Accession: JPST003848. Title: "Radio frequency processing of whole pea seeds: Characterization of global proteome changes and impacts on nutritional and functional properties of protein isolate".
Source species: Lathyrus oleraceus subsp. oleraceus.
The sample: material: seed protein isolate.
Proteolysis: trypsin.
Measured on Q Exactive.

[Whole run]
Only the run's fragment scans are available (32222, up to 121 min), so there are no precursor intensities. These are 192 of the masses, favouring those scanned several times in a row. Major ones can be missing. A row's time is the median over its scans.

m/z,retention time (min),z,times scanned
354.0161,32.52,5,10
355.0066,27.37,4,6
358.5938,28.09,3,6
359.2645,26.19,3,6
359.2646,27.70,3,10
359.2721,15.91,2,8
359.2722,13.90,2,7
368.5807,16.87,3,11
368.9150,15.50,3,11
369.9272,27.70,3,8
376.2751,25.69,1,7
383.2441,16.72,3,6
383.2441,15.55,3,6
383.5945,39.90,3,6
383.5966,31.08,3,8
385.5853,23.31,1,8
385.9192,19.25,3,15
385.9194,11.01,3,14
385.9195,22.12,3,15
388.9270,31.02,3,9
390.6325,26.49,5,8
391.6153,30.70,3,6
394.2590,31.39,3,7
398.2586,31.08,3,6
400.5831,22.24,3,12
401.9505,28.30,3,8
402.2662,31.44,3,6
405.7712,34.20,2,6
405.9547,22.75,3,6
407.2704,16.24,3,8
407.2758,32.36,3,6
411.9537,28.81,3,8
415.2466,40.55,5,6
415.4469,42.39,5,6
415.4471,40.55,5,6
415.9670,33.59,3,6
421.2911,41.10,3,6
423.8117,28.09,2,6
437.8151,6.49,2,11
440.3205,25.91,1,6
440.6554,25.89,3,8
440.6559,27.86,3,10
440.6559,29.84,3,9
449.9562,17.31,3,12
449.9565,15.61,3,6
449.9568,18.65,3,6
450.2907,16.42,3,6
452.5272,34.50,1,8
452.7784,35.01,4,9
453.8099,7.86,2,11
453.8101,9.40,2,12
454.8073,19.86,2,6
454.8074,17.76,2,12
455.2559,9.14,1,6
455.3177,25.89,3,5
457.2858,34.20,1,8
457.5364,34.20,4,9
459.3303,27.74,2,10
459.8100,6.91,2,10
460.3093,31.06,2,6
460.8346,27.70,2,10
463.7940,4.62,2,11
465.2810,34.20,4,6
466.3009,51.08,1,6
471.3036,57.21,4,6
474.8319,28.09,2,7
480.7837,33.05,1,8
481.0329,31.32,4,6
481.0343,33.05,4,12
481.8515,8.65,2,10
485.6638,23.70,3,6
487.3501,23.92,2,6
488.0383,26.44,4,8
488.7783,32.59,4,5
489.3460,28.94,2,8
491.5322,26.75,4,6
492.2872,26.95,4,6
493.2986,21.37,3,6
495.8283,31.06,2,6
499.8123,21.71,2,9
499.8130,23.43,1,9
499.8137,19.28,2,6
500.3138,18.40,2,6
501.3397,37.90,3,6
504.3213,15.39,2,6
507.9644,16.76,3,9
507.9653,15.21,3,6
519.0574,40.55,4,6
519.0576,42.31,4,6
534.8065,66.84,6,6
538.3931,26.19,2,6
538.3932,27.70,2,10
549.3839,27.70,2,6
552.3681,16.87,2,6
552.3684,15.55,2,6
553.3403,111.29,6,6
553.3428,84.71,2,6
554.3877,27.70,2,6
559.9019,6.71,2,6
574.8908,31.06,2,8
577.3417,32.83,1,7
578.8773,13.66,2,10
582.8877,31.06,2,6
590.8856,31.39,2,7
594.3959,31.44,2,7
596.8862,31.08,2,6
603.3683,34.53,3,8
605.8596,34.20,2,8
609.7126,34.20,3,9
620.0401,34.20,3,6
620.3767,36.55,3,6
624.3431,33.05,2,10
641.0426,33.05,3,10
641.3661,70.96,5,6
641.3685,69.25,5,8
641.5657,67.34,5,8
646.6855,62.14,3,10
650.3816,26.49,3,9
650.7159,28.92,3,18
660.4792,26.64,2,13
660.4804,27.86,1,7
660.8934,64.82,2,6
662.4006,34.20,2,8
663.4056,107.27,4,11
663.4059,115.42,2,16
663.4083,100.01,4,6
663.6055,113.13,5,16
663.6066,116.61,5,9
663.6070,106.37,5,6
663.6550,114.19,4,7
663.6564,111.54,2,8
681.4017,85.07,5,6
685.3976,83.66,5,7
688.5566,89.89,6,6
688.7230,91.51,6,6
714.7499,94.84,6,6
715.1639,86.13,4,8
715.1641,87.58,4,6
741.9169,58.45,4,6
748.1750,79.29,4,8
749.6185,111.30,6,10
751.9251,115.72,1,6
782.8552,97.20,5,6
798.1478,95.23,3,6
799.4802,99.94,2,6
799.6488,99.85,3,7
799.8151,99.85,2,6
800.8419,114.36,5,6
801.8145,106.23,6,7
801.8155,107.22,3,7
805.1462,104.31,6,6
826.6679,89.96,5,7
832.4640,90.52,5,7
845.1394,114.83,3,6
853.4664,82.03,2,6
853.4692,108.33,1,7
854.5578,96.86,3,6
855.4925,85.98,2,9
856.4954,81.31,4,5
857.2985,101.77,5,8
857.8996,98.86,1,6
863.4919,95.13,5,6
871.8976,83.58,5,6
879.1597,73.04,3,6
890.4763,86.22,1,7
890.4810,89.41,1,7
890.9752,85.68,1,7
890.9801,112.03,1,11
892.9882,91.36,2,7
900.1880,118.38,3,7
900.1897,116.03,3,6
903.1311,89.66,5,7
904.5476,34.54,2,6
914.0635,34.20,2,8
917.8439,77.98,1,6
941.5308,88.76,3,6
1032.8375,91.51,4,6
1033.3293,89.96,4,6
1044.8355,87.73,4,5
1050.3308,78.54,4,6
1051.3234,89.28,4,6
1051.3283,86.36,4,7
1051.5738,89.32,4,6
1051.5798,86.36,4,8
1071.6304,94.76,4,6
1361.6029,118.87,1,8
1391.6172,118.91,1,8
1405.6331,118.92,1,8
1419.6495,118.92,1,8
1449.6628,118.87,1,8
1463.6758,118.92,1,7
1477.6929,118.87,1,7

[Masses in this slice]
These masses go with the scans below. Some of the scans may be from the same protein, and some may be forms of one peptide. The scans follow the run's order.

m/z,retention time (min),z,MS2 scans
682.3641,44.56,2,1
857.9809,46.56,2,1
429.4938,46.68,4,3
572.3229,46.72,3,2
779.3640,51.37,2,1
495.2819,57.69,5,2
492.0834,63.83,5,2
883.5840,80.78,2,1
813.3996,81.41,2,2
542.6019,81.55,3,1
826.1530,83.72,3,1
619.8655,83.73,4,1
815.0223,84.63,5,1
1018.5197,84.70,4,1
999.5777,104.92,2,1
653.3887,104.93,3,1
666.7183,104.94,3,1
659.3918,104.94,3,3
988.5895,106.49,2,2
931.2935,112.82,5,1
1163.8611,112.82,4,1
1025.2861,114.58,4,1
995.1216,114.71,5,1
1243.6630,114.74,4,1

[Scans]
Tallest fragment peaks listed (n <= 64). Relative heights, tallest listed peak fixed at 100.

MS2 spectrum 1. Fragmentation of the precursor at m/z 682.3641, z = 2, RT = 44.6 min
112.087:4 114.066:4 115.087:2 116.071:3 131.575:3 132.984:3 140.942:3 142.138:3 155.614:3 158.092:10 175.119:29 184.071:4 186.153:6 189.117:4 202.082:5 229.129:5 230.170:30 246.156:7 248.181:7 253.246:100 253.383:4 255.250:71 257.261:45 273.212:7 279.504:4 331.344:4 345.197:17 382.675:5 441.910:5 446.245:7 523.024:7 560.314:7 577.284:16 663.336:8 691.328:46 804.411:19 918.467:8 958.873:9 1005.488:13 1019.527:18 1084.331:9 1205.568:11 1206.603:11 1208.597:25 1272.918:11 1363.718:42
Putative peptide: [TMT6plex]-DTMNINSLAR (prob. 99%)
Assigned peaks:
mz,ion
691.328,b4+
1363.718,prec+
230.170,whole tag
175.119,y1+
804.411,b5+
1019.527,y9+
345.197,b1+
577.284,b3+
1005.488,b7+
158.092,y1-NH3+
663.336,a4+
560.314,y5+
446.245,b2+
246.156,y2+
229.129,y2-NH3+
112.087,R-NH3 immonium

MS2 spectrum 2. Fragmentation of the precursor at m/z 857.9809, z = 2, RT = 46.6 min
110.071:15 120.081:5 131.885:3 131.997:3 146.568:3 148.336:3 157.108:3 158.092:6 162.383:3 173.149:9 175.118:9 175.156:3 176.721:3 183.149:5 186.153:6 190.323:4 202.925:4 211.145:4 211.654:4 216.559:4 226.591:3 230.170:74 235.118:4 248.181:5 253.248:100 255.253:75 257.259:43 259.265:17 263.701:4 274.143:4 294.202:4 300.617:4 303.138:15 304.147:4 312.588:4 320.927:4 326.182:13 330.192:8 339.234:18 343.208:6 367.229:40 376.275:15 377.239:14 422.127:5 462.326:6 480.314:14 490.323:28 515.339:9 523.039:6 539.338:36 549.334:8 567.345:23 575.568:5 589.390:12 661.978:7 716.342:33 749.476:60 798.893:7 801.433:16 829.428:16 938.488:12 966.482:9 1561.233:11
Putative peptide: [+229.1629]-HLSC[+45.9877]LHPIYK[+229.1629] (prob. 90%)
Assigned peaks:
mz,ion
230.170,whole tag
749.476,y4+
367.229,b1+
539.338,y2+
716.342,b4+
567.345,b3+
339.234,a1+
801.433,a5+
829.428,b5+
110.071,H immonium
376.275,y1+
480.314,b2+
938.488,a6+
966.482,b6+
549.334,b3-H2O+

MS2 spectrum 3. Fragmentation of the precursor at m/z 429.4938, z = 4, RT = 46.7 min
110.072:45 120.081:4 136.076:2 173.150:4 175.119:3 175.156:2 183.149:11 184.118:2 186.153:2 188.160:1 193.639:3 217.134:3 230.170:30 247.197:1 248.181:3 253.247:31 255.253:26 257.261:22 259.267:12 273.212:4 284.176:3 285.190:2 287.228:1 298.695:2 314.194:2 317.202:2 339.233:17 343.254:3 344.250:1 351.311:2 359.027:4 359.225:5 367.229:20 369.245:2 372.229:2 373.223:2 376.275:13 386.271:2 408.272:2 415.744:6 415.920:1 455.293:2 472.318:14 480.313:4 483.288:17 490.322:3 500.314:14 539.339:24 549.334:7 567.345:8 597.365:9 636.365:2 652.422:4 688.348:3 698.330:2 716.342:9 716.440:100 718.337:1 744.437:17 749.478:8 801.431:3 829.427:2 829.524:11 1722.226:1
The same neutral mass as scan 2, in a different charge state and at about the same time. The peaks in common include scan 2's b1+, b2+, b3+, b4+, b5+, y1+, y2+ and y4+.
Putative peptide: [+229.1629]-HLSC[+45.9877]LHPIYK[+229.1629] (prob. 90%)
Assigned peaks:
mz,ion
110.072,H immonium
230.170,whole tag
539.339,y2+
367.229,b1+
339.233,a1+
500.314,y6++
376.275,y1+
716.342,b4+
749.478,y4+
567.345,b3+
549.334,b3-H2O+
480.313,b2+
652.422,y3+
688.348,a4+
801.431,a5+
284.176,b3++
184.118,b1++
829.427,b5+
136.076,Y immonium
698.330,b4-H2O+

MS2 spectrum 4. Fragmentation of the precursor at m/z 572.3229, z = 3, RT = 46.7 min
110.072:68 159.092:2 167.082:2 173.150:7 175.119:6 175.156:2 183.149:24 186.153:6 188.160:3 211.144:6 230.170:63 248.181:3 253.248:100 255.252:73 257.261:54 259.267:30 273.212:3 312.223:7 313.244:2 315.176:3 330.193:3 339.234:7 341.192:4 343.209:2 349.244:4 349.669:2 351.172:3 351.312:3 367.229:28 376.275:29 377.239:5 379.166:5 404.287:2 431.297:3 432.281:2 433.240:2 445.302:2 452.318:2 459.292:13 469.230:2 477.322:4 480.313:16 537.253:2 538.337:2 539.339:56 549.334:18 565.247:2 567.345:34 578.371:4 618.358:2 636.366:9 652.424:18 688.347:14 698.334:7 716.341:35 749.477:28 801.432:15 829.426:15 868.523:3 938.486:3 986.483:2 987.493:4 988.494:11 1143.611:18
Same neutral mass as scan 2, at another charge and at about the same time. Recurring here: that scan's b1+, b2+, b3+, b4+, b5+, y1+, y2+ and y4+.
Putative peptide: [+229.1629]-HLSC[+45.9877]LHPIYK[+229.1629] (prob. 90%)
Assigned peaks:
mz,ion
110.072,H immonium
230.170,whole tag
539.339,y2+
716.341,b4+
567.345,b3+
376.275,y1+
749.477,y4+
367.229,b1+
183.149,int(PI-CO)
652.424,y3+
549.334,b3-H2O+
480.313,b2+
829.426,b5+
801.432,a5+
688.347,a4+
698.334,b4-H2O+
339.234,a1+
211.144,int(PI)
349.669,b4-H2O++
452.318,a2+

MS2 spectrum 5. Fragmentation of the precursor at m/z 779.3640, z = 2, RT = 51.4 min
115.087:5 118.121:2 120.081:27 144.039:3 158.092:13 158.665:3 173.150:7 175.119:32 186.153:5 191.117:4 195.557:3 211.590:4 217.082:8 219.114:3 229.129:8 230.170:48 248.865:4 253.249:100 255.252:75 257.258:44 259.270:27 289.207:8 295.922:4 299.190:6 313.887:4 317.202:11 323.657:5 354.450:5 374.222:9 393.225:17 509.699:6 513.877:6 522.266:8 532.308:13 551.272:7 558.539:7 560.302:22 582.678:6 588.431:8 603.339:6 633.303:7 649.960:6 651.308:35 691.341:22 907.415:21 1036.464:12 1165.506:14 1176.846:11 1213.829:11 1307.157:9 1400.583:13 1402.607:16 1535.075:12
Putative peptide: [TMT6plex]-SGWMTDEEFAR (prob. 99%)
Assigned peaks:
mz,ion
230.170,whole tag
651.308,y5+
175.119,y1+
120.081,F immonium
560.302,b3+
691.341,b4+
907.415,b6+
393.225,y3+
1165.506,b8+
158.092,y1-NH3+
532.308,a3+
1036.464,b7+
317.202,b1+
374.222,b2+
289.207,a1+
229.129,y2-NH3+
522.266,y4+
633.303,y5-H2O+

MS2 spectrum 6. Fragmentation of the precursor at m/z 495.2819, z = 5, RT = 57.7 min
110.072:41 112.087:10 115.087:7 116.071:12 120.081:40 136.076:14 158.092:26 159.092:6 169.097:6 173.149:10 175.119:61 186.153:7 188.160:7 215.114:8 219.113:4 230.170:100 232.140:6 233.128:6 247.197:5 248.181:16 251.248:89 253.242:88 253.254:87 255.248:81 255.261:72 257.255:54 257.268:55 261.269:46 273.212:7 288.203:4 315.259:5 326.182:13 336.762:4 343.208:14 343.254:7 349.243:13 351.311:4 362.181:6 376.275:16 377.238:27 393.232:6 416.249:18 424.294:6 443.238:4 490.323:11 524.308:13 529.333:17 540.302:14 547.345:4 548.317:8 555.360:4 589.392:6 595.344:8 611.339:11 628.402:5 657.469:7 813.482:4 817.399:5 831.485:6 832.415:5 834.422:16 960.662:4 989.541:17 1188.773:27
Putative peptide: [TMT6plex]-K[TMT6plex]LFLLDHHDSIM[Oxidation]PYLR (prob. 70%); else [TMT6plex]-K[TMT6plex]LFILDHHDSLM[Oxidation]PYLR (prob. 15%)
Leucine and isoleucine cannot be told apart here.
Assigned peaks under the best match:
mz,ion
230.170,whole tag
175.119,y1+
110.072,H immonium
120.081,F immonium
1188.773,b6+
158.092,y1-NH3+
136.076,Y immonium
112.087,R-NH3 immonium
548.317,y4+
424.294,b3++
288.203,y2+
960.662,b4+

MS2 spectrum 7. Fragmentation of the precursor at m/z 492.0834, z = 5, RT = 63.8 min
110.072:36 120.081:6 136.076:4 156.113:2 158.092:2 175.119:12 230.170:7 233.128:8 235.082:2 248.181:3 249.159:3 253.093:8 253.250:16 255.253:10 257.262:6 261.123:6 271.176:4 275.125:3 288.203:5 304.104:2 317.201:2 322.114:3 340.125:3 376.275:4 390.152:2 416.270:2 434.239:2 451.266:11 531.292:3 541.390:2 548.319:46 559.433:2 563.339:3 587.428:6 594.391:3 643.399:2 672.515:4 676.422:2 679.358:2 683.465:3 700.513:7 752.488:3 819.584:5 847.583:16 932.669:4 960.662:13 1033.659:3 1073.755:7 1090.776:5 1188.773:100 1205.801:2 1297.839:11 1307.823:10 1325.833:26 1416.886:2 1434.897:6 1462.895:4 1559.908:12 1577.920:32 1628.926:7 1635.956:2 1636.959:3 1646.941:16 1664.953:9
Putative peptide: [TMT6plex]-K[TMT6plex]LFLLDHHDSIMPYLR (prob. 80%); else [TMT6plex]-K[TMT6plex]LFILDHHDSLMPYLR (prob. 20%)
Leucine and isoleucine cannot be told apart here.
Assigned peaks under the best match:
mz,ion
1188.773,b6+
548.319,y4+
110.072,H immonium
1577.920,b9+
1325.833,b7+
847.583,b3+
1646.941,b10-H2O+
960.662,b4+
1559.908,b9-H2O+
175.119,y1+
1297.839,a7+
451.266,y3+
1307.823,b7-H2O+
1664.953,b10+
253.093,int(DH)
233.128,int(PY-CO)
700.513,b2+
230.170,whole tag
1073.755,b5+
261.123,int(PY)
120.081,F immonium
1434.897,a8+
587.428,b1+
288.203,y2+
819.584,a3+
932.669,a4+
271.176,y2-NH3+
1462.895,b8+
136.076,Y immonium
672.515,a2+
322.114,int(HDS-H2O)
1636.959,a10+
531.292,y4-NH3+
275.125,int(HH)
340.125,int(HDS)
559.433,a1+
158.092,y1-NH3+
434.239,y3-NH3+
679.358,y5+
390.152,int(DHH)

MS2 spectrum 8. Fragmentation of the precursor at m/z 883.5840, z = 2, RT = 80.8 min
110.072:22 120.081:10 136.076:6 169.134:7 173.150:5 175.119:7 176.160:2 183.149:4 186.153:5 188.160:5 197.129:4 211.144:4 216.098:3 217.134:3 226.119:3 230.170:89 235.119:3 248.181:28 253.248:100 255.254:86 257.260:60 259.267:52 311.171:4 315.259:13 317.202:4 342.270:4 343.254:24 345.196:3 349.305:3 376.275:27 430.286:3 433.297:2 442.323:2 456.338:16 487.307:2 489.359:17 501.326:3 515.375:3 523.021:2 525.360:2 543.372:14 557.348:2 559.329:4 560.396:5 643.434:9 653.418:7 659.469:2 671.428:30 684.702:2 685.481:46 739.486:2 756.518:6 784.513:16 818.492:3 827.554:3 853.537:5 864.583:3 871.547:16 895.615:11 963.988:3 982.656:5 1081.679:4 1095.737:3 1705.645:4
Putative peptide: [TMT6plex]-ILSQISPLPVLK[TMT6plex] (prob. 99%)
Assigned peaks:
mz,ion
230.170,whole tag
685.481,y4+
671.428,b4+
376.275,y1+
343.254,b1+
489.359,y2+
871.547,b6+
456.338,b2+
784.513,b5+
543.372,b3+
315.259,a1+
895.615,y6+
643.434,a4+
653.418,b4-H2O+
756.518,a5+
853.537,b6-H2O+
982.656,y7+
1081.679,b8+
1095.737,y8+
515.375,a3+
525.360,b3-H2O+

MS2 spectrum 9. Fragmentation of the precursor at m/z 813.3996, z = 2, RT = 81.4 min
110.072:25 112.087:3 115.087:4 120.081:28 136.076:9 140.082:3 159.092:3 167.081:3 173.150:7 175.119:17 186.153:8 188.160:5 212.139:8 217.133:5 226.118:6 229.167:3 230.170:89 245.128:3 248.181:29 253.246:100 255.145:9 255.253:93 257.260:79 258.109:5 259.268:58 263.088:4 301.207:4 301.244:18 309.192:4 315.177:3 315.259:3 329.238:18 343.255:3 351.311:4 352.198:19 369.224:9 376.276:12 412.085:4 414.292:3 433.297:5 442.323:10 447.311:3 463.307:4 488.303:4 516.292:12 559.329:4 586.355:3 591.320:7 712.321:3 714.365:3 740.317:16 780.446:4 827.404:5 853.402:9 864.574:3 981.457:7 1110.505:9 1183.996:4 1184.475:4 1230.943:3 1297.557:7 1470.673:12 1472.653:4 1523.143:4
Putative peptide: [+229.1629]-VIC[+45.9877]C[+45.9877]LQEFPPR (prob. 90%)
Assigned peaks:
mz,ion
230.170,whole tag
120.081,F immonium
352.198,y3-NH3+
301.244,a1+
329.238,b1+
175.119,y1+
740.317,b4+
516.292,y4+
442.323,b2+
1110.505,b7+
255.145,y2-NH3+
369.224,y3+
853.402,b5+
591.320,b3+
1297.557,y10+
981.457,b6+
1184.475,y9+
412.085,int(IC[+45.9877]C[+45.9877])
112.087,R-NH3 immonium
712.321,a4+

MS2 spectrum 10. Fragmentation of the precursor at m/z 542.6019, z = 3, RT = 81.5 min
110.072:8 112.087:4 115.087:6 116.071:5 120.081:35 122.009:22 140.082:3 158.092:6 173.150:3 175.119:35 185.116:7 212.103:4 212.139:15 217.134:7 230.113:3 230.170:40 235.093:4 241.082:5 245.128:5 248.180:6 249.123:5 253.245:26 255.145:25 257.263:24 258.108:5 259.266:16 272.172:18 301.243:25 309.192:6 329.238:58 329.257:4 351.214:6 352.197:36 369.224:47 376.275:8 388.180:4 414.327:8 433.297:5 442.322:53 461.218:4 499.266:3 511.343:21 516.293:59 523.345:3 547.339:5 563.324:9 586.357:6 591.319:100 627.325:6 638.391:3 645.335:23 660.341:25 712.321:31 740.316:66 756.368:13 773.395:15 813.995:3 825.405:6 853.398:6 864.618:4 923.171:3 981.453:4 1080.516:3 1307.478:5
Same neutral mass as scan 9, at another charge and at about the same time. Shared peaks include that scan's b2+, b3+, b4+, b5+, b6+, y1+, y3+ and y4+.
Putative peptide: [+229.1629]-VIC[+45.9877]C[+45.9877]LQEFPPR (prob. 90%)
Assigned peaks:
mz,ion
591.319,b3+
740.316,b4+
516.293,y4+
329.238,b1+
442.322,b2+
369.224,y3+
230.170,whole tag
352.197,y3-NH3+
120.081,F immonium
175.119,y1+
712.321,a4+
255.145,y2-NH3+
301.243,a1+
645.335,y5+
272.172,y2+
773.395,y6+
756.368,y6-NH3+
563.324,a3+
414.327,a2+
217.134,int(FP-CO)
185.116,y3++
853.398,b5+
627.325,y5-H2O+
158.092,y1-NH3+
351.214,y3-H2O+
825.405,a5+
245.128,int(FP)
258.108,int(QE)
981.453,b6+
112.087,R-NH3 immonium
499.266,y4-NH3+
230.113,int(QE-CO)

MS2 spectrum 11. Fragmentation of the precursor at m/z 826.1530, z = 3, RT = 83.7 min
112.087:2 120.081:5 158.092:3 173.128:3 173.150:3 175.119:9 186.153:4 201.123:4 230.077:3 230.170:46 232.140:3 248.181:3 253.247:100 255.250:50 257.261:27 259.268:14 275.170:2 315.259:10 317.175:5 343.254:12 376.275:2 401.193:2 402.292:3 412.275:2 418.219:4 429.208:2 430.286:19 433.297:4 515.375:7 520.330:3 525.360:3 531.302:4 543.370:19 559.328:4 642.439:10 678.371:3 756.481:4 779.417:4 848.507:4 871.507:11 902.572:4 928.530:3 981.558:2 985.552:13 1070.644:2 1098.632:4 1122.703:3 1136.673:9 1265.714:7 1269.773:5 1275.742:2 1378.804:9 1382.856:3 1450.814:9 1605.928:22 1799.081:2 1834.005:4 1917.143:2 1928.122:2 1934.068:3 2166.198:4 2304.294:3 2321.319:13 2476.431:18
Putative peptide: [TMT6plex]-LSLVNDGGIIEK[TMT6plex]TFLWGR (prob. 99%)
Assigned peaks:
mz,ion
230.170,whole tag
1605.928,y12+
430.286,b2+
543.370,b3+
2476.431,prec+
985.552,b8+
343.254,b1+
871.507,b6+
642.439,b4+
315.259,a1+
1136.673,y7+
1378.804,y9+
175.119,y1+
1265.714,y8+
515.375,a3+
120.081,F immonium
1098.632,b9+
779.417,y6+
418.219,y3+
756.481,b5+
531.302,y4+
1934.068,y15+
232.140,y2+
402.292,a2+
678.371,y5+
158.092,y1-NH3+
230.077,int(DGG)
928.530,b7+
525.360,b3-H2O+
1799.081,b13+
1070.644,a9+
412.275,b2-H2O+
112.087,R-NH3 immonium
1928.122,b14-H2O+
401.193,y3-NH3+

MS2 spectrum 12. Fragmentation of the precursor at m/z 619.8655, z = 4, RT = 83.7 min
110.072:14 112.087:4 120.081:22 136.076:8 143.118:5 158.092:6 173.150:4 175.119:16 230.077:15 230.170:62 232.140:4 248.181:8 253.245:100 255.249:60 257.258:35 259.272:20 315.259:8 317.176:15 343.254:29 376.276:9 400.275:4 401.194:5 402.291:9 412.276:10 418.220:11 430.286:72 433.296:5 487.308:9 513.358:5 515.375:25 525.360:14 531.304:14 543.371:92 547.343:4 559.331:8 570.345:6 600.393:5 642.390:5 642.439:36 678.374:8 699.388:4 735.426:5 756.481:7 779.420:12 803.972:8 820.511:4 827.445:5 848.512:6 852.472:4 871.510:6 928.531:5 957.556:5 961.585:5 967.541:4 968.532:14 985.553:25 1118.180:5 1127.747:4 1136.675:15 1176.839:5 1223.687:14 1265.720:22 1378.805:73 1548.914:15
The same neutral mass as scan 11, in a different charge state and at about the same time. Shared peaks include scan 11's y2+, y3+, y4+, y5+, y6+, y7+, y8+ and y9+.
Putative peptide: [TMT6plex]-LSLVNDGGIIEK[TMT6plex]TFLWGR (prob. 99%)
Assigned peaks:
mz,ion
543.371,b3+
1378.805,y9+
430.286,b2+
230.170,whole tag
642.439,b4+
343.254,b1+
515.375,a3+
985.553,b8+
1265.720,y8+
120.081,F immonium
175.119,y1+
1136.675,y7+
1548.914,y11+
230.077,int(ND)
525.360,b3-H2O+
531.304,y4+
968.532,b8-NH3+
779.420,y6+
418.220,y3+
412.276,b2-H2O+
402.291,a2+
487.308,int(EK[TMT6plex])
678.374,y5+
315.259,a1+
756.481,b5+
158.092,y1-NH3+
871.510,b6+
600.393,int(IEK[TMT6plex])
401.194,y3-NH3+
928.531,b7+
957.556,a8+
735.426,int(EK[TMT6plex]TF)
967.541,y15++
232.140,y2+
112.087,R-NH3 immonium
852.472,y13-NH3++

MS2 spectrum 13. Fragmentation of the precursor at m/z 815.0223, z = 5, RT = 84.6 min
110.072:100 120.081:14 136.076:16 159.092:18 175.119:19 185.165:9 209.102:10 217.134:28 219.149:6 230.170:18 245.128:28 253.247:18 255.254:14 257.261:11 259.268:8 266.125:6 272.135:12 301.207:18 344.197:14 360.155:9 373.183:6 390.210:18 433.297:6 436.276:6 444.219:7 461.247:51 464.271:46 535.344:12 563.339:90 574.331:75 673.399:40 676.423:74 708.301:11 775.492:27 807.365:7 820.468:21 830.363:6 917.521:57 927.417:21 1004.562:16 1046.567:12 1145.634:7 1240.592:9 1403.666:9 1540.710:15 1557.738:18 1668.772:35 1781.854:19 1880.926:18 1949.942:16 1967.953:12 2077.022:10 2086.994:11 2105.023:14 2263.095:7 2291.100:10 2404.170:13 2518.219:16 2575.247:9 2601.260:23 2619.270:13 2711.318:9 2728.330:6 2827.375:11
Putative peptide: [+229.1629]-AYVIVNDSC[+45.9877]YHQLVSHWLNTHAVVEPFVIATNR (prob. 90%)
Assigned peaks:
mz,ion
110.072,H immonium
563.339,b3+
574.331,y5+
676.423,b4+
917.521,y8+
461.247,y4+
464.271,b2+
673.399,y6+
1668.772,b12+
245.128,int(PF)
217.134,int(PF-CO)
775.492,b5+
2601.260,b20-H2O+
820.468,y7+
175.119,y1+
1781.854,b13+
1880.926,b14+
390.210,y3+
301.207,b1+
230.170,whole tag
159.092,W immonium
136.076,Y immonium
2518.219,b19+
1949.942,b15-H2O+
1004.562,b7+
1540.710,b11+
2105.023,b16+
344.197,int(PFV)
120.081,F immonium
2619.270,b20+
2404.170,b18+
535.344,a3+
1046.567,y9+
1967.953,b15+
272.135,y2-NH3+
2827.375,b22+
2086.994,b16-H2O+
209.102,int(HA)
2077.022,a16+
2291.100,b17+
1403.666,b10+
1240.592,b9+
2263.095,a17+
1145.634,y10+
444.219,y4-NH3+
266.125,int(HQ)
373.183,y3-NH3+
436.276,a2+

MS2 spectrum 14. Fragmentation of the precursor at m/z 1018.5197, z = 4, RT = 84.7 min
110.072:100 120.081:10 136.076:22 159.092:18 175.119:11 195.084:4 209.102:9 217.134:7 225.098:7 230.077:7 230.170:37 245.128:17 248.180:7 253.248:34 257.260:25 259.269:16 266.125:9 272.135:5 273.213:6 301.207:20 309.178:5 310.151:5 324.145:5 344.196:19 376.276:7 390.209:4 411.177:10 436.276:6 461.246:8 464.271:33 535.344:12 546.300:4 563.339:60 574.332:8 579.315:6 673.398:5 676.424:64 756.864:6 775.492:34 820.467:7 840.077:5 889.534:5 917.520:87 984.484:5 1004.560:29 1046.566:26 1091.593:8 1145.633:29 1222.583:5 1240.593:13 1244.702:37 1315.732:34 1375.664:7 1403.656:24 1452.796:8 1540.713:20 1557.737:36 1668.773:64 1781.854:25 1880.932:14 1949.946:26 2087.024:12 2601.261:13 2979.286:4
The same neutral mass as scan 13, in a different charge state and at about the same time. Shared peaks include scan 13's y3+, y4+, y5+, y6+, y7+, y8+, y9+ and y10+.
Putative peptide: [+229.1629]-AYVIVNDSC[+45.9877]YHQLVSHWLNTHAVVEPFVIATNR (prob. 90%)
Assigned peaks:
mz,ion
110.072,H immonium
917.520,y8+
1668.773,b12+
676.424,b4+
563.339,b3+
1244.702,y11+
230.170,whole tag
1315.732,y12+
775.492,b5+
464.271,b2+
1004.560,b7+
1145.633,y10+
1949.946,b15-H2O+
1046.566,y9+
1781.854,b13+
1403.656,b10+
136.076,Y immonium
301.207,b1+
1540.713,b11+
344.196,int(PFV)
159.092,W immonium
245.128,int(PF)
1880.932,b14+
2601.261,b20-H2O+
1240.593,b9+
535.344,a3+
175.119,y1+
411.177,int(SHW)
120.081,F immonium
209.102,int(HA)
266.125,int(HQ)
461.246,y4+
1452.796,y13+
574.332,y5+
1091.593,b8+
230.077,int(ND)
225.098,int(SH)
217.134,int(PF-CO)
820.467,y7+
1375.664,a10+
273.213,a1+
436.276,a2+
272.135,y2-NH3+
324.145,int(HW)
673.398,y6+
310.151,int(THA)
1222.583,b9-H2O+
840.077,b19+++
889.534,b6+
984.484,b15++
390.209,y3+

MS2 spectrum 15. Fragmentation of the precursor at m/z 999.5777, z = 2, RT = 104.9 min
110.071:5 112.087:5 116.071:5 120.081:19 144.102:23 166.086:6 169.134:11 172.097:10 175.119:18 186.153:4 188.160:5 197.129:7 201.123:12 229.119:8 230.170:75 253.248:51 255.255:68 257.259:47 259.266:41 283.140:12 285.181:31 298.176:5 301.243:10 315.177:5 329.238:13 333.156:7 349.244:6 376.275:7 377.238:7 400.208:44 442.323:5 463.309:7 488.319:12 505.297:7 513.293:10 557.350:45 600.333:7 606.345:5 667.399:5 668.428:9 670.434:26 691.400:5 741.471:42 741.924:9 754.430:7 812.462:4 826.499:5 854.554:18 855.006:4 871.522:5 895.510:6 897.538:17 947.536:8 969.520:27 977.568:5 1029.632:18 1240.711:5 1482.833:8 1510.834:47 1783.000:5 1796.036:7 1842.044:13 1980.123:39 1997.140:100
Putative peptide: [TMT6plex]-FQTLIDLSVIEILSR plus a sodium ion in place of a proton (+21.982 Da), site not determined (prob. 40%)
Assigned peaks:
mz,ion
230.170,whole tag
1510.834,b11+
969.520,b6+
120.081,F immonium
1029.632,y9+
175.119,y1+
488.319,y4+
1482.833,a11+
505.297,b2+
600.333,y5-NH3+
377.238,b1+
349.244,a1+
606.345,b3+
112.087,R-NH3 immonium

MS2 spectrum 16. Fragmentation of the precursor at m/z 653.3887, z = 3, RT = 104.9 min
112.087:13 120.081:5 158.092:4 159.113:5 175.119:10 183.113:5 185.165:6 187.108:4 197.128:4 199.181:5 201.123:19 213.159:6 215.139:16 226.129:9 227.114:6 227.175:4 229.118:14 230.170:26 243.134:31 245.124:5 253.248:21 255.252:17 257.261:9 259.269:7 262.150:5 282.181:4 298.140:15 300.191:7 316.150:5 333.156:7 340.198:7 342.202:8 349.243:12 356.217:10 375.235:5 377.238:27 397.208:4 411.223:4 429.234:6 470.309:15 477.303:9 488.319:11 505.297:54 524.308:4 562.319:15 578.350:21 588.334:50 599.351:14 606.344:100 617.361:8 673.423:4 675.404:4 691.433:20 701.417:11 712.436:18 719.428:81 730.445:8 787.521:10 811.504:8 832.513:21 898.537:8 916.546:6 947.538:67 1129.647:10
Putative peptide: unassigned

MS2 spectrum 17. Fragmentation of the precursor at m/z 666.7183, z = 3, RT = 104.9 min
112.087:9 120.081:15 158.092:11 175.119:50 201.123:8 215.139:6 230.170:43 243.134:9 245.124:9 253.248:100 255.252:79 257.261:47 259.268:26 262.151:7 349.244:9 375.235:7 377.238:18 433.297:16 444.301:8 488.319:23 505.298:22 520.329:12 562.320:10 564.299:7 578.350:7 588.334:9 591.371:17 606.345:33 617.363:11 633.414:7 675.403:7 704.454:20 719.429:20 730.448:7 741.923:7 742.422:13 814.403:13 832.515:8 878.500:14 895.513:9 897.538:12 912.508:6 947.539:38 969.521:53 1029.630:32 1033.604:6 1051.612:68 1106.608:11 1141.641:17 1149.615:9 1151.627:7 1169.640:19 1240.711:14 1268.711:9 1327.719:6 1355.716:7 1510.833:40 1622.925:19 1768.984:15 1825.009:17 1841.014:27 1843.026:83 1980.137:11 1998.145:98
Putative peptide: [TMT6plex]-FQTLIDLSVIEILSR, carrying a sodium ion in place of a proton (+21.982 Da) at an undetermined site (prob. 90%)
Assigned peaks:
mz,ion
1998.145,prec+
969.521,b6+
175.119,y1+
230.170,whole tag
1510.833,b11+
606.345,b3+
1029.630,y9+
488.319,y4+
505.298,b2+
719.429,b4+
1169.640,b8+
377.238,b1+
1141.641,a8+
120.081,F immonium
1240.711,a9+
617.363,y5+
158.092,y1-NH3+
1268.711,b9+
349.244,a1+
245.124,y2-NH3+
588.334,b3-H2O+
112.087,R-NH3 immonium
1149.615,y10-NH3+
832.515,b5+
730.448,y6+
1151.627,b8-H2O+
375.235,y3+
262.151,y2+
578.350,a3+

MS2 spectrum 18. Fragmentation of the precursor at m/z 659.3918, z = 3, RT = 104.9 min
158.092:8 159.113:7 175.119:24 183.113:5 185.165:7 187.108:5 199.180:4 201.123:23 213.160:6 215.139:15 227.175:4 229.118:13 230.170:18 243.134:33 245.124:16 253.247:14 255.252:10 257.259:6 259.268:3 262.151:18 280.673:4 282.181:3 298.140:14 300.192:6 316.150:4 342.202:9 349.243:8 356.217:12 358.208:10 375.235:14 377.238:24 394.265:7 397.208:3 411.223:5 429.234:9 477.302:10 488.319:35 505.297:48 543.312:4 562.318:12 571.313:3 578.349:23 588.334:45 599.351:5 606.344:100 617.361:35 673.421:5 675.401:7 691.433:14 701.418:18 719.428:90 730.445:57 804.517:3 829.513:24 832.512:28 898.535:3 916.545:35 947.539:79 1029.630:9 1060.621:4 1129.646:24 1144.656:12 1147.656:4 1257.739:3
Against scan 17, the neutral mass is about 21.98 Da lighter. Shared peaks include scan 17's b5+, y1+, y2+, y3+, y4+, y5+, y6+ and y9+. Moved by the same mass: scan 17's b6+ to 947.539, b8+ to 1147.656.
Putative peptide: [TMT6plex]-FQTLIDLSVIEILSR (prob. 99%)
Assigned peaks:
mz,ion
606.344,b3+
719.428,b4+
947.539,b6+
730.445,y6+
505.297,b2+
588.334,b3-H2O+
916.545,y8+
617.361,y5+
488.319,y4+
243.134,int(IE)
832.512,b5+
1129.646,b8-H2O+
829.513,y7+
377.238,b1+
175.119,y1+
578.349,a3+
201.123,int(LS)
701.418,b4-H2O+
262.151,y2+
230.170,whole tag
245.124,y2-NH3+
215.139,int(TL)
691.433,a4+
298.140,int(DLS-H2O)
375.235,y3+
229.118,int(ID)
1144.656,y10+
356.217,int(IEI)
358.208,y3-NH3+
477.302,a2+
1029.630,y9+
429.234,int(IDLS)
342.202,int(LID)
349.243,a1+
158.092,y1-NH3+
159.113,int(SV-CO)
185.165,int(VI-CO)
300.192,int(LSV)
213.160,int(VI)
187.108,int(SV)
599.351,y5-H2O+
183.113,int(LS-H2O)
199.180,int(LI-CO)
316.150,int(DLS)
1147.656,b8+
1060.621,b7+
227.175,int(LI)
282.181,int(LSV-H2O)
804.517,a5+
1257.739,y11+
898.535,y8-H2O+

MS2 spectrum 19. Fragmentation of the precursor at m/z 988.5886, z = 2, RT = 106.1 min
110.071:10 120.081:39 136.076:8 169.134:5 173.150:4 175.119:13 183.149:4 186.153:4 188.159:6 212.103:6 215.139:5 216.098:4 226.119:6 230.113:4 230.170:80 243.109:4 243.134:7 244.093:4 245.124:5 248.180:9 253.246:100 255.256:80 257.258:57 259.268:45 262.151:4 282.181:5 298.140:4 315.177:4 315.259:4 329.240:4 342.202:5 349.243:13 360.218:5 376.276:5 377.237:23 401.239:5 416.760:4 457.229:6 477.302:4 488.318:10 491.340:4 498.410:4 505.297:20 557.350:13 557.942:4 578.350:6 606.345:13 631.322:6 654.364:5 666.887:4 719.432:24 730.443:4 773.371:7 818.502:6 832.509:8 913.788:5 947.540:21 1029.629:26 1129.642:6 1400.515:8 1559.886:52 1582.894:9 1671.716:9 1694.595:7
Same neutral mass as scan 18, at another charge. The peaks in common include that scan's b4+, b5+, b6+, y1+, y2+, y4+, y6+ and y9+.
Putative peptide: [TMT6plex]-FQTLIDLSVIEILSR (prob. 99%)
Assigned peaks:
mz,ion
230.170,whole tag
120.081,F immonium
1029.629,y9+
719.432,b4+
377.237,b1+
947.540,b6+
505.297,b2+
606.345,b3+
349.243,a1+
175.119,y1+
488.318,y4+
1582.894,y14-NH3+
832.509,b5+
578.350,a3+
1129.642,b8-H2O+
245.124,y2-NH3+
342.202,int(LID)
477.302,a2+
730.443,y6+
262.151,y2+

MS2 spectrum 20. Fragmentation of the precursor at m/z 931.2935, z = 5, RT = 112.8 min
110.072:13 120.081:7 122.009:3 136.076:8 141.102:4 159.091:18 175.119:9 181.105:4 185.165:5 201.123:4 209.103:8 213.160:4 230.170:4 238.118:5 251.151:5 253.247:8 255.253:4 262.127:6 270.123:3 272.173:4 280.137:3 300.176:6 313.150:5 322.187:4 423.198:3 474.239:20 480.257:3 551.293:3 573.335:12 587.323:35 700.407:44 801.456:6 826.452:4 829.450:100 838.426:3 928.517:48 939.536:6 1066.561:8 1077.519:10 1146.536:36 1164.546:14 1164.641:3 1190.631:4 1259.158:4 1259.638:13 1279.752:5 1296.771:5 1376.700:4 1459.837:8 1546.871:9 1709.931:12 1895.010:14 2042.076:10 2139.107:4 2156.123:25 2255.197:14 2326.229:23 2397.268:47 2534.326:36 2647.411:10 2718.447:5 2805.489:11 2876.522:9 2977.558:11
Putative peptide: [+229.1629]-EDLIEVC[+45.9877]SIVIWTASALHAAVNFGQYSYGGLILNRPTLSR (prob. 90%)
Assigned peaks:
mz,ion
829.450,b5+
928.517,b6+
2397.268,y22+
700.407,b4+
1146.536,b8-H2O+
2534.326,y23+
587.323,b3+
2156.123,y19+
2326.229,y21+
474.239,b2+
159.091,W immonium
2255.197,y20+
1164.546,b8+
1895.010,y17+
110.072,H immonium
1709.931,y15+
573.335,y5+
2977.558,y28+
2805.489,y26+
2647.411,y24+
2042.076,y18+
1077.519,b7+
1546.871,y14+
175.119,y1+
2876.522,y27+
209.103,int(HA)
1459.837,y13+
136.076,Y immonium
120.081,F immonium
801.456,a5+
939.536,y8-NH3+
1296.771,y12+
185.165,int(IV-CO)
2718.447,y25+
251.151,int(LH)
1279.752,y12-NH3+
213.160,int(IV)
201.123,int(SI)
230.170,whole tag
826.452,y7-NH3+
1376.700,b10+
1259.158,y23-NH3++
2139.107,y19-NH3+
322.187,int(ALH)

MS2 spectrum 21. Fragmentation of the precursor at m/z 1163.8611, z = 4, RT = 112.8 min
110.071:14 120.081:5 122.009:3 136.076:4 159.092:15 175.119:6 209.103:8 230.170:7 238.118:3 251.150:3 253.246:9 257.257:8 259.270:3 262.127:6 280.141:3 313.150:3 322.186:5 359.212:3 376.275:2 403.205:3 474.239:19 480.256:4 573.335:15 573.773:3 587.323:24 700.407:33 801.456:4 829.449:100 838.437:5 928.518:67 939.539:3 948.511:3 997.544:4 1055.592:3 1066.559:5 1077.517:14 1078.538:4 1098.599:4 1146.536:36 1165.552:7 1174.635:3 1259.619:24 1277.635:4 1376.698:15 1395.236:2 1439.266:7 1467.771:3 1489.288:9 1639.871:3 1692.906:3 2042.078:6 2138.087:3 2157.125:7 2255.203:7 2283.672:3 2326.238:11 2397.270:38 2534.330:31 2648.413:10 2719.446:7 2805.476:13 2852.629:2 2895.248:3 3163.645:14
Same neutral mass as scan 20, in a different charge state and at about the same time. Shared peaks include that scan's y1+, y5+, y18+, y20+, y21+, y22+, y23+ and y26+.
Putative peptide: [+229.1629]-EDLIEVC[+45.9877]SIVIWTASALHAAVNFGQYSYGGLILNRPTLSR (prob. 90%)
Assigned peaks:
mz,ion
829.449,b5+
928.518,b6+
2397.270,y22+
1146.536,b8-H2O+
700.407,b4+
2534.330,y23+
587.323,b3+
1259.619,b9-H2O+
474.239,b2+
1376.698,b10+
159.092,W immonium
573.335,y5+
3163.645,y29+
110.071,H immonium
1077.517,b7+
2805.476,y26+
2326.238,y21+
1489.288,y28++
209.103,int(HA)
230.170,whole tag
2255.203,y20+
175.119,y1+
2042.078,y18+
120.081,F immonium
322.186,int(ALH)
1277.635,b9+
801.456,a5+
136.076,Y immonium
1692.906,y15-NH3+
280.141,int(HAA)
251.150,int(LH)
939.539,y8-NH3+
359.212,b1+

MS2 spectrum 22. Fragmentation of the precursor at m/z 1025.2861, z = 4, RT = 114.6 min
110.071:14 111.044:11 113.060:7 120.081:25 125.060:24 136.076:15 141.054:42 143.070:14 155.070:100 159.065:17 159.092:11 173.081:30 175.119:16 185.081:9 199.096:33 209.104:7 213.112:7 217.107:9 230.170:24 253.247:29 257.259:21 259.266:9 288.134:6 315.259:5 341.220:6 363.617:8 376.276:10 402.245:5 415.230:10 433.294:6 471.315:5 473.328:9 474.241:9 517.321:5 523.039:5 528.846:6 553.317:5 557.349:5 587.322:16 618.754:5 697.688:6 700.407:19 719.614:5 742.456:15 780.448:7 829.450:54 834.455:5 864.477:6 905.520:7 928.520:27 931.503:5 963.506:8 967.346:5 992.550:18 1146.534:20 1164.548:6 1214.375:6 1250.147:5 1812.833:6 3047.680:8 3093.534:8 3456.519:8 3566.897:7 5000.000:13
Against scan 21, the neutral mass is about 554.30 Da lighter. Recurring here: scan 21's b2+, b3+, b4+, b5+, b6+ and y1+.
Putative peptide: [+229.1629]-EDLIEVC[+45.9877]SIVIWTASALHAAVNFGQYSYGGLILNR (prob. 90%)
Assigned peaks:
mz,ion
829.450,b5+
928.520,b6+
120.081,F immonium
230.170,whole tag
1146.534,b8-H2O+
700.407,b4+
992.550,y9+
175.119,y1+
587.322,b3+
742.456,y7+
136.076,Y immonium
110.071,H immonium
159.092,W immonium
474.241,b2+
905.520,y8+
341.220,int(ILN)
1164.548,b8+
402.245,y3+

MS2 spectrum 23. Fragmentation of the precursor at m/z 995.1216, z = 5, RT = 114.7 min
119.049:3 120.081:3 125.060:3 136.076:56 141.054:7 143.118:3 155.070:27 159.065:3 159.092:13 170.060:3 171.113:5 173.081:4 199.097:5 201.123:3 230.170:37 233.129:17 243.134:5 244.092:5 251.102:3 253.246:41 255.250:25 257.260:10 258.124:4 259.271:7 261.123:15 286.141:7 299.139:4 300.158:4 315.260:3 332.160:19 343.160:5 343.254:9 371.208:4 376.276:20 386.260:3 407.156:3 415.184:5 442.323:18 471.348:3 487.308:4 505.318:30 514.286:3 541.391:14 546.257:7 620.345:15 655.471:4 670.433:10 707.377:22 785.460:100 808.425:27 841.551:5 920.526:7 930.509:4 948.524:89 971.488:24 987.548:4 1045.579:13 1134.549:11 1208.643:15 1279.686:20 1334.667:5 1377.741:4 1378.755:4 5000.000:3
Putative peptide: [TMT6plex]-LVVEDYPYAVDGLEIWAIIK[TMT6plex]TWVQDYVSLYYTSDEK[TMT6plex] (prob. 90%)
Assigned peaks:
mz,ion
785.460,b5+
948.524,b6+
136.076,Y immonium
230.170,whole tag
505.318,y2+
808.425,y5+
971.488,y6+
707.377,y4+
376.276,y1+
1279.686,b9+
332.160,int(PYA)
442.323,b2+
233.129,int(YP-CO)
620.345,y3+
261.123,int(YP)
1208.643,b8+
541.391,b3+
159.092,W immonium
1045.579,b7+
1134.549,y7+
670.433,b4+
343.254,b1+
920.526,a6+
546.257,int(PYAVD)
286.141,int(AVD)
343.160,int(VQD)
243.134,int(LE)
171.113,int(AV)
1334.667,y9+
415.184,int(DGLE)
244.092,int(QD)
300.158,int(GLE)
258.124,int(WA)
1378.755,b10+
930.509,b6-H2O+
487.308,y2-H2O+
655.471,int(AIIK[TMT6plex])
371.208,int(IWA)
407.156,int(QDY)
143.118,int(AV-CO)
471.348,int(IK[TMT6plex])
201.123,int(SL)
315.260,a1+

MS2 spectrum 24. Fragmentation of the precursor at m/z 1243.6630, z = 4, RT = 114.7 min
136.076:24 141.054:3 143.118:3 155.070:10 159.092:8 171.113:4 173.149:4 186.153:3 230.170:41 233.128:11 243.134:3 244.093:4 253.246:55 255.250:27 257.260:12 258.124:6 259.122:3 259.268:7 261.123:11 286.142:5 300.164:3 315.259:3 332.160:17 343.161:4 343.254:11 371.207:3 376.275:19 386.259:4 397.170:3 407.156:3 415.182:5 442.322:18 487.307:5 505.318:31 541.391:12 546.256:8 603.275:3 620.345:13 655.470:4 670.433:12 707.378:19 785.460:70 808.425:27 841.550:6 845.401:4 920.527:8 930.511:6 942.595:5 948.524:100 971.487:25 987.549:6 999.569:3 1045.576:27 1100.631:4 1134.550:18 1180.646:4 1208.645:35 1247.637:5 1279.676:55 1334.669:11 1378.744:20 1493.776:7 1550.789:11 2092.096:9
The same neutral mass as scan 23, at another charge and at about the same time. The peaks in common include that scan's y1+, y2+, y3+, y4+, y5+, y6+, y7+ and y9+.
Putative peptide: [TMT6plex]-LVVEDYPYAVDGLEIWAIIK[TMT6plex]TWVQDYVSLYYTSDEK[TMT6plex] (prob. 99%)
Assigned peaks:
mz,ion
948.524,b6+
785.460,b5+
1279.676,b9+
230.170,whole tag
1208.645,b8+
505.318,y2+
1045.576,b7+
808.425,y5+
971.487,y6+
136.076,Y immonium
1378.744,b10+
707.378,y4+
376.275,y1+
1134.550,y7+
442.322,b2+
332.160,int(PYA)
620.345,y3+
541.391,b3+
670.433,b4+
233.128,int(YP-CO)
261.123,int(YP)
1550.789,b12+
343.254,b1+
1334.669,y9+
2092.096,b16+
920.527,a6+
159.092,W immonium
546.256,int(PYAVD)
1493.776,b11+
258.124,int(WA)
930.511,b6-H2O+
487.307,y2-H2O+
286.142,int(AVD)
1247.637,y8+
415.182,int(DGLE)
655.470,int(AIIK[TMT6plex])
1180.646,a8+
244.093,int(QD)
343.161,int(VQD)
171.113,int(AV)
315.259,a1+
243.134,int(LE)
603.275,int(PYAVDG)
407.156,int(QDY)
143.118,int(AV-CO)
371.207,int(IWA)

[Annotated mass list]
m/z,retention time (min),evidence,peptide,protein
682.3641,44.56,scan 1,[TMT6plex]-DTMNINSLAR,LOX1.3
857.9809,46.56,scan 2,[+229.1629]-HLSC[+45.9877]LHPIYK[+229.1629],LOX1.3
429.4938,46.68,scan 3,[+229.1629]-HLSC[+45.9877]LHPIYK[+229.1629],LOX1.3
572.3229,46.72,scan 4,[+229.1629]-HLSC[+45.9877]LHPIYK[+229.1629],LOX1.3
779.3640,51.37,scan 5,[TMT6plex]-SGWMTDEEFAR,LOX1.3
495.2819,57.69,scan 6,[TMT6plex]-K[TMT6plex]LFLLDHHDSIM[Oxidation]PYLR (I or L uncertain),LOX1.3
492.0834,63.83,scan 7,[TMT6plex]-K[TMT6plex]LFLLDHHDSIMPYLR (I or L uncertain),LOX1.3
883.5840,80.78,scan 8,[TMT6plex]-ILSQISPLPVLK[TMT6plex],LOX1.3
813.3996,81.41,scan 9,[+229.1629]-VIC[+45.9877]C[+45.9877]LQEFPPR,LOX1.3
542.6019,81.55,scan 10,[+229.1629]-VIC[+45.9877]C[+45.9877]LQEFPPR,LOX1.3
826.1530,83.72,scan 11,[TMT6plex]-LSLVNDGGIIEK[TMT6plex]TFLWGR,LOX1.3
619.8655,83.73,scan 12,[TMT6plex]-LSLVNDGGIIEK[TMT6plex]TFLWGR,LOX1.3
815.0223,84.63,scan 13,[+229.1629]-AYVIVNDSC[+45.9877]YHQLVSHWLNTHAVVEPFVIATNR,LOX1.3
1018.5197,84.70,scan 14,[+229.1629]-AYVIVNDSC[+45.9877]YHQLVSHWLNTHAVVEPFVIATNR,LOX1.3
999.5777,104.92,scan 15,[TMT6plex]-FQTLIDLSVIEILSR with a sodium ion in place of a proton (+21.982 Da) (unlocalised) (only a guess),"LOX1.3 (or a close relative), if the peptide is right"
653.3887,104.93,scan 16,unknown,-
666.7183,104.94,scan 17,"[TMT6plex]-FQTLIDLSVIEILSR plus a sodium ion in place of a proton (+21.982 Da), site not determined",LOX1.3 (or a close relative)
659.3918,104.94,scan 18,[TMT6plex]-FQTLIDLSVIEILSR,LOX1.3 (or a close relative)
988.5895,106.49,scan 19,[TMT6plex]-FQTLIDLSVIEILSR,LOX1.3 (or a close relative)
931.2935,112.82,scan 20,[+229.1629]-EDLIEVC[+45.9877]SIVIWTASALHAAVNFGQYSYGGLILNRPTLSR,LOX1.3
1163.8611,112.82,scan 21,[+229.1629]-EDLIEVC[+45.9877]SIVIWTASALHAAVNFGQYSYGGLILNRPTLSR,LOX1.3
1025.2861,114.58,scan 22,[+229.1629]-EDLIEVC[+45.9877]SIVIWTASALHAAVNFGQYSYGGLILNR,LOX1.3
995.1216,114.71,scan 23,[TMT6plex]-LVVEDYPYAVDGLEIWAIIK[TMT6plex]TWVQDYVSLYYTSDEK[TMT6plex],LOX1.3
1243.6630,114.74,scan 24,[TMT6plex]-LVVEDYPYAVDGLEIWAIIK[TMT6plex]TWVQDYVSLYYTSDEK[TMT6plex],LOX1.3

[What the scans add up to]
- Scans 1, 2, 3, 4, 5, 6, 7, 8, 9, 10, 11, 12, 13, 14, 17, 18, 19, 20, 21, 22, 23 and 24: 12 peptides of Seed linoleate 9S-lipoxygenase-3 (LOX1.3, P09918). These scans cover residues 325-336, 360-370, 380-390, 427-442, 507-549, 557-584, 626-661, 696-735 and 765-779 of its 861 residues. 1 of the peptides could also come from a close relative. Scan 15 may belong here too.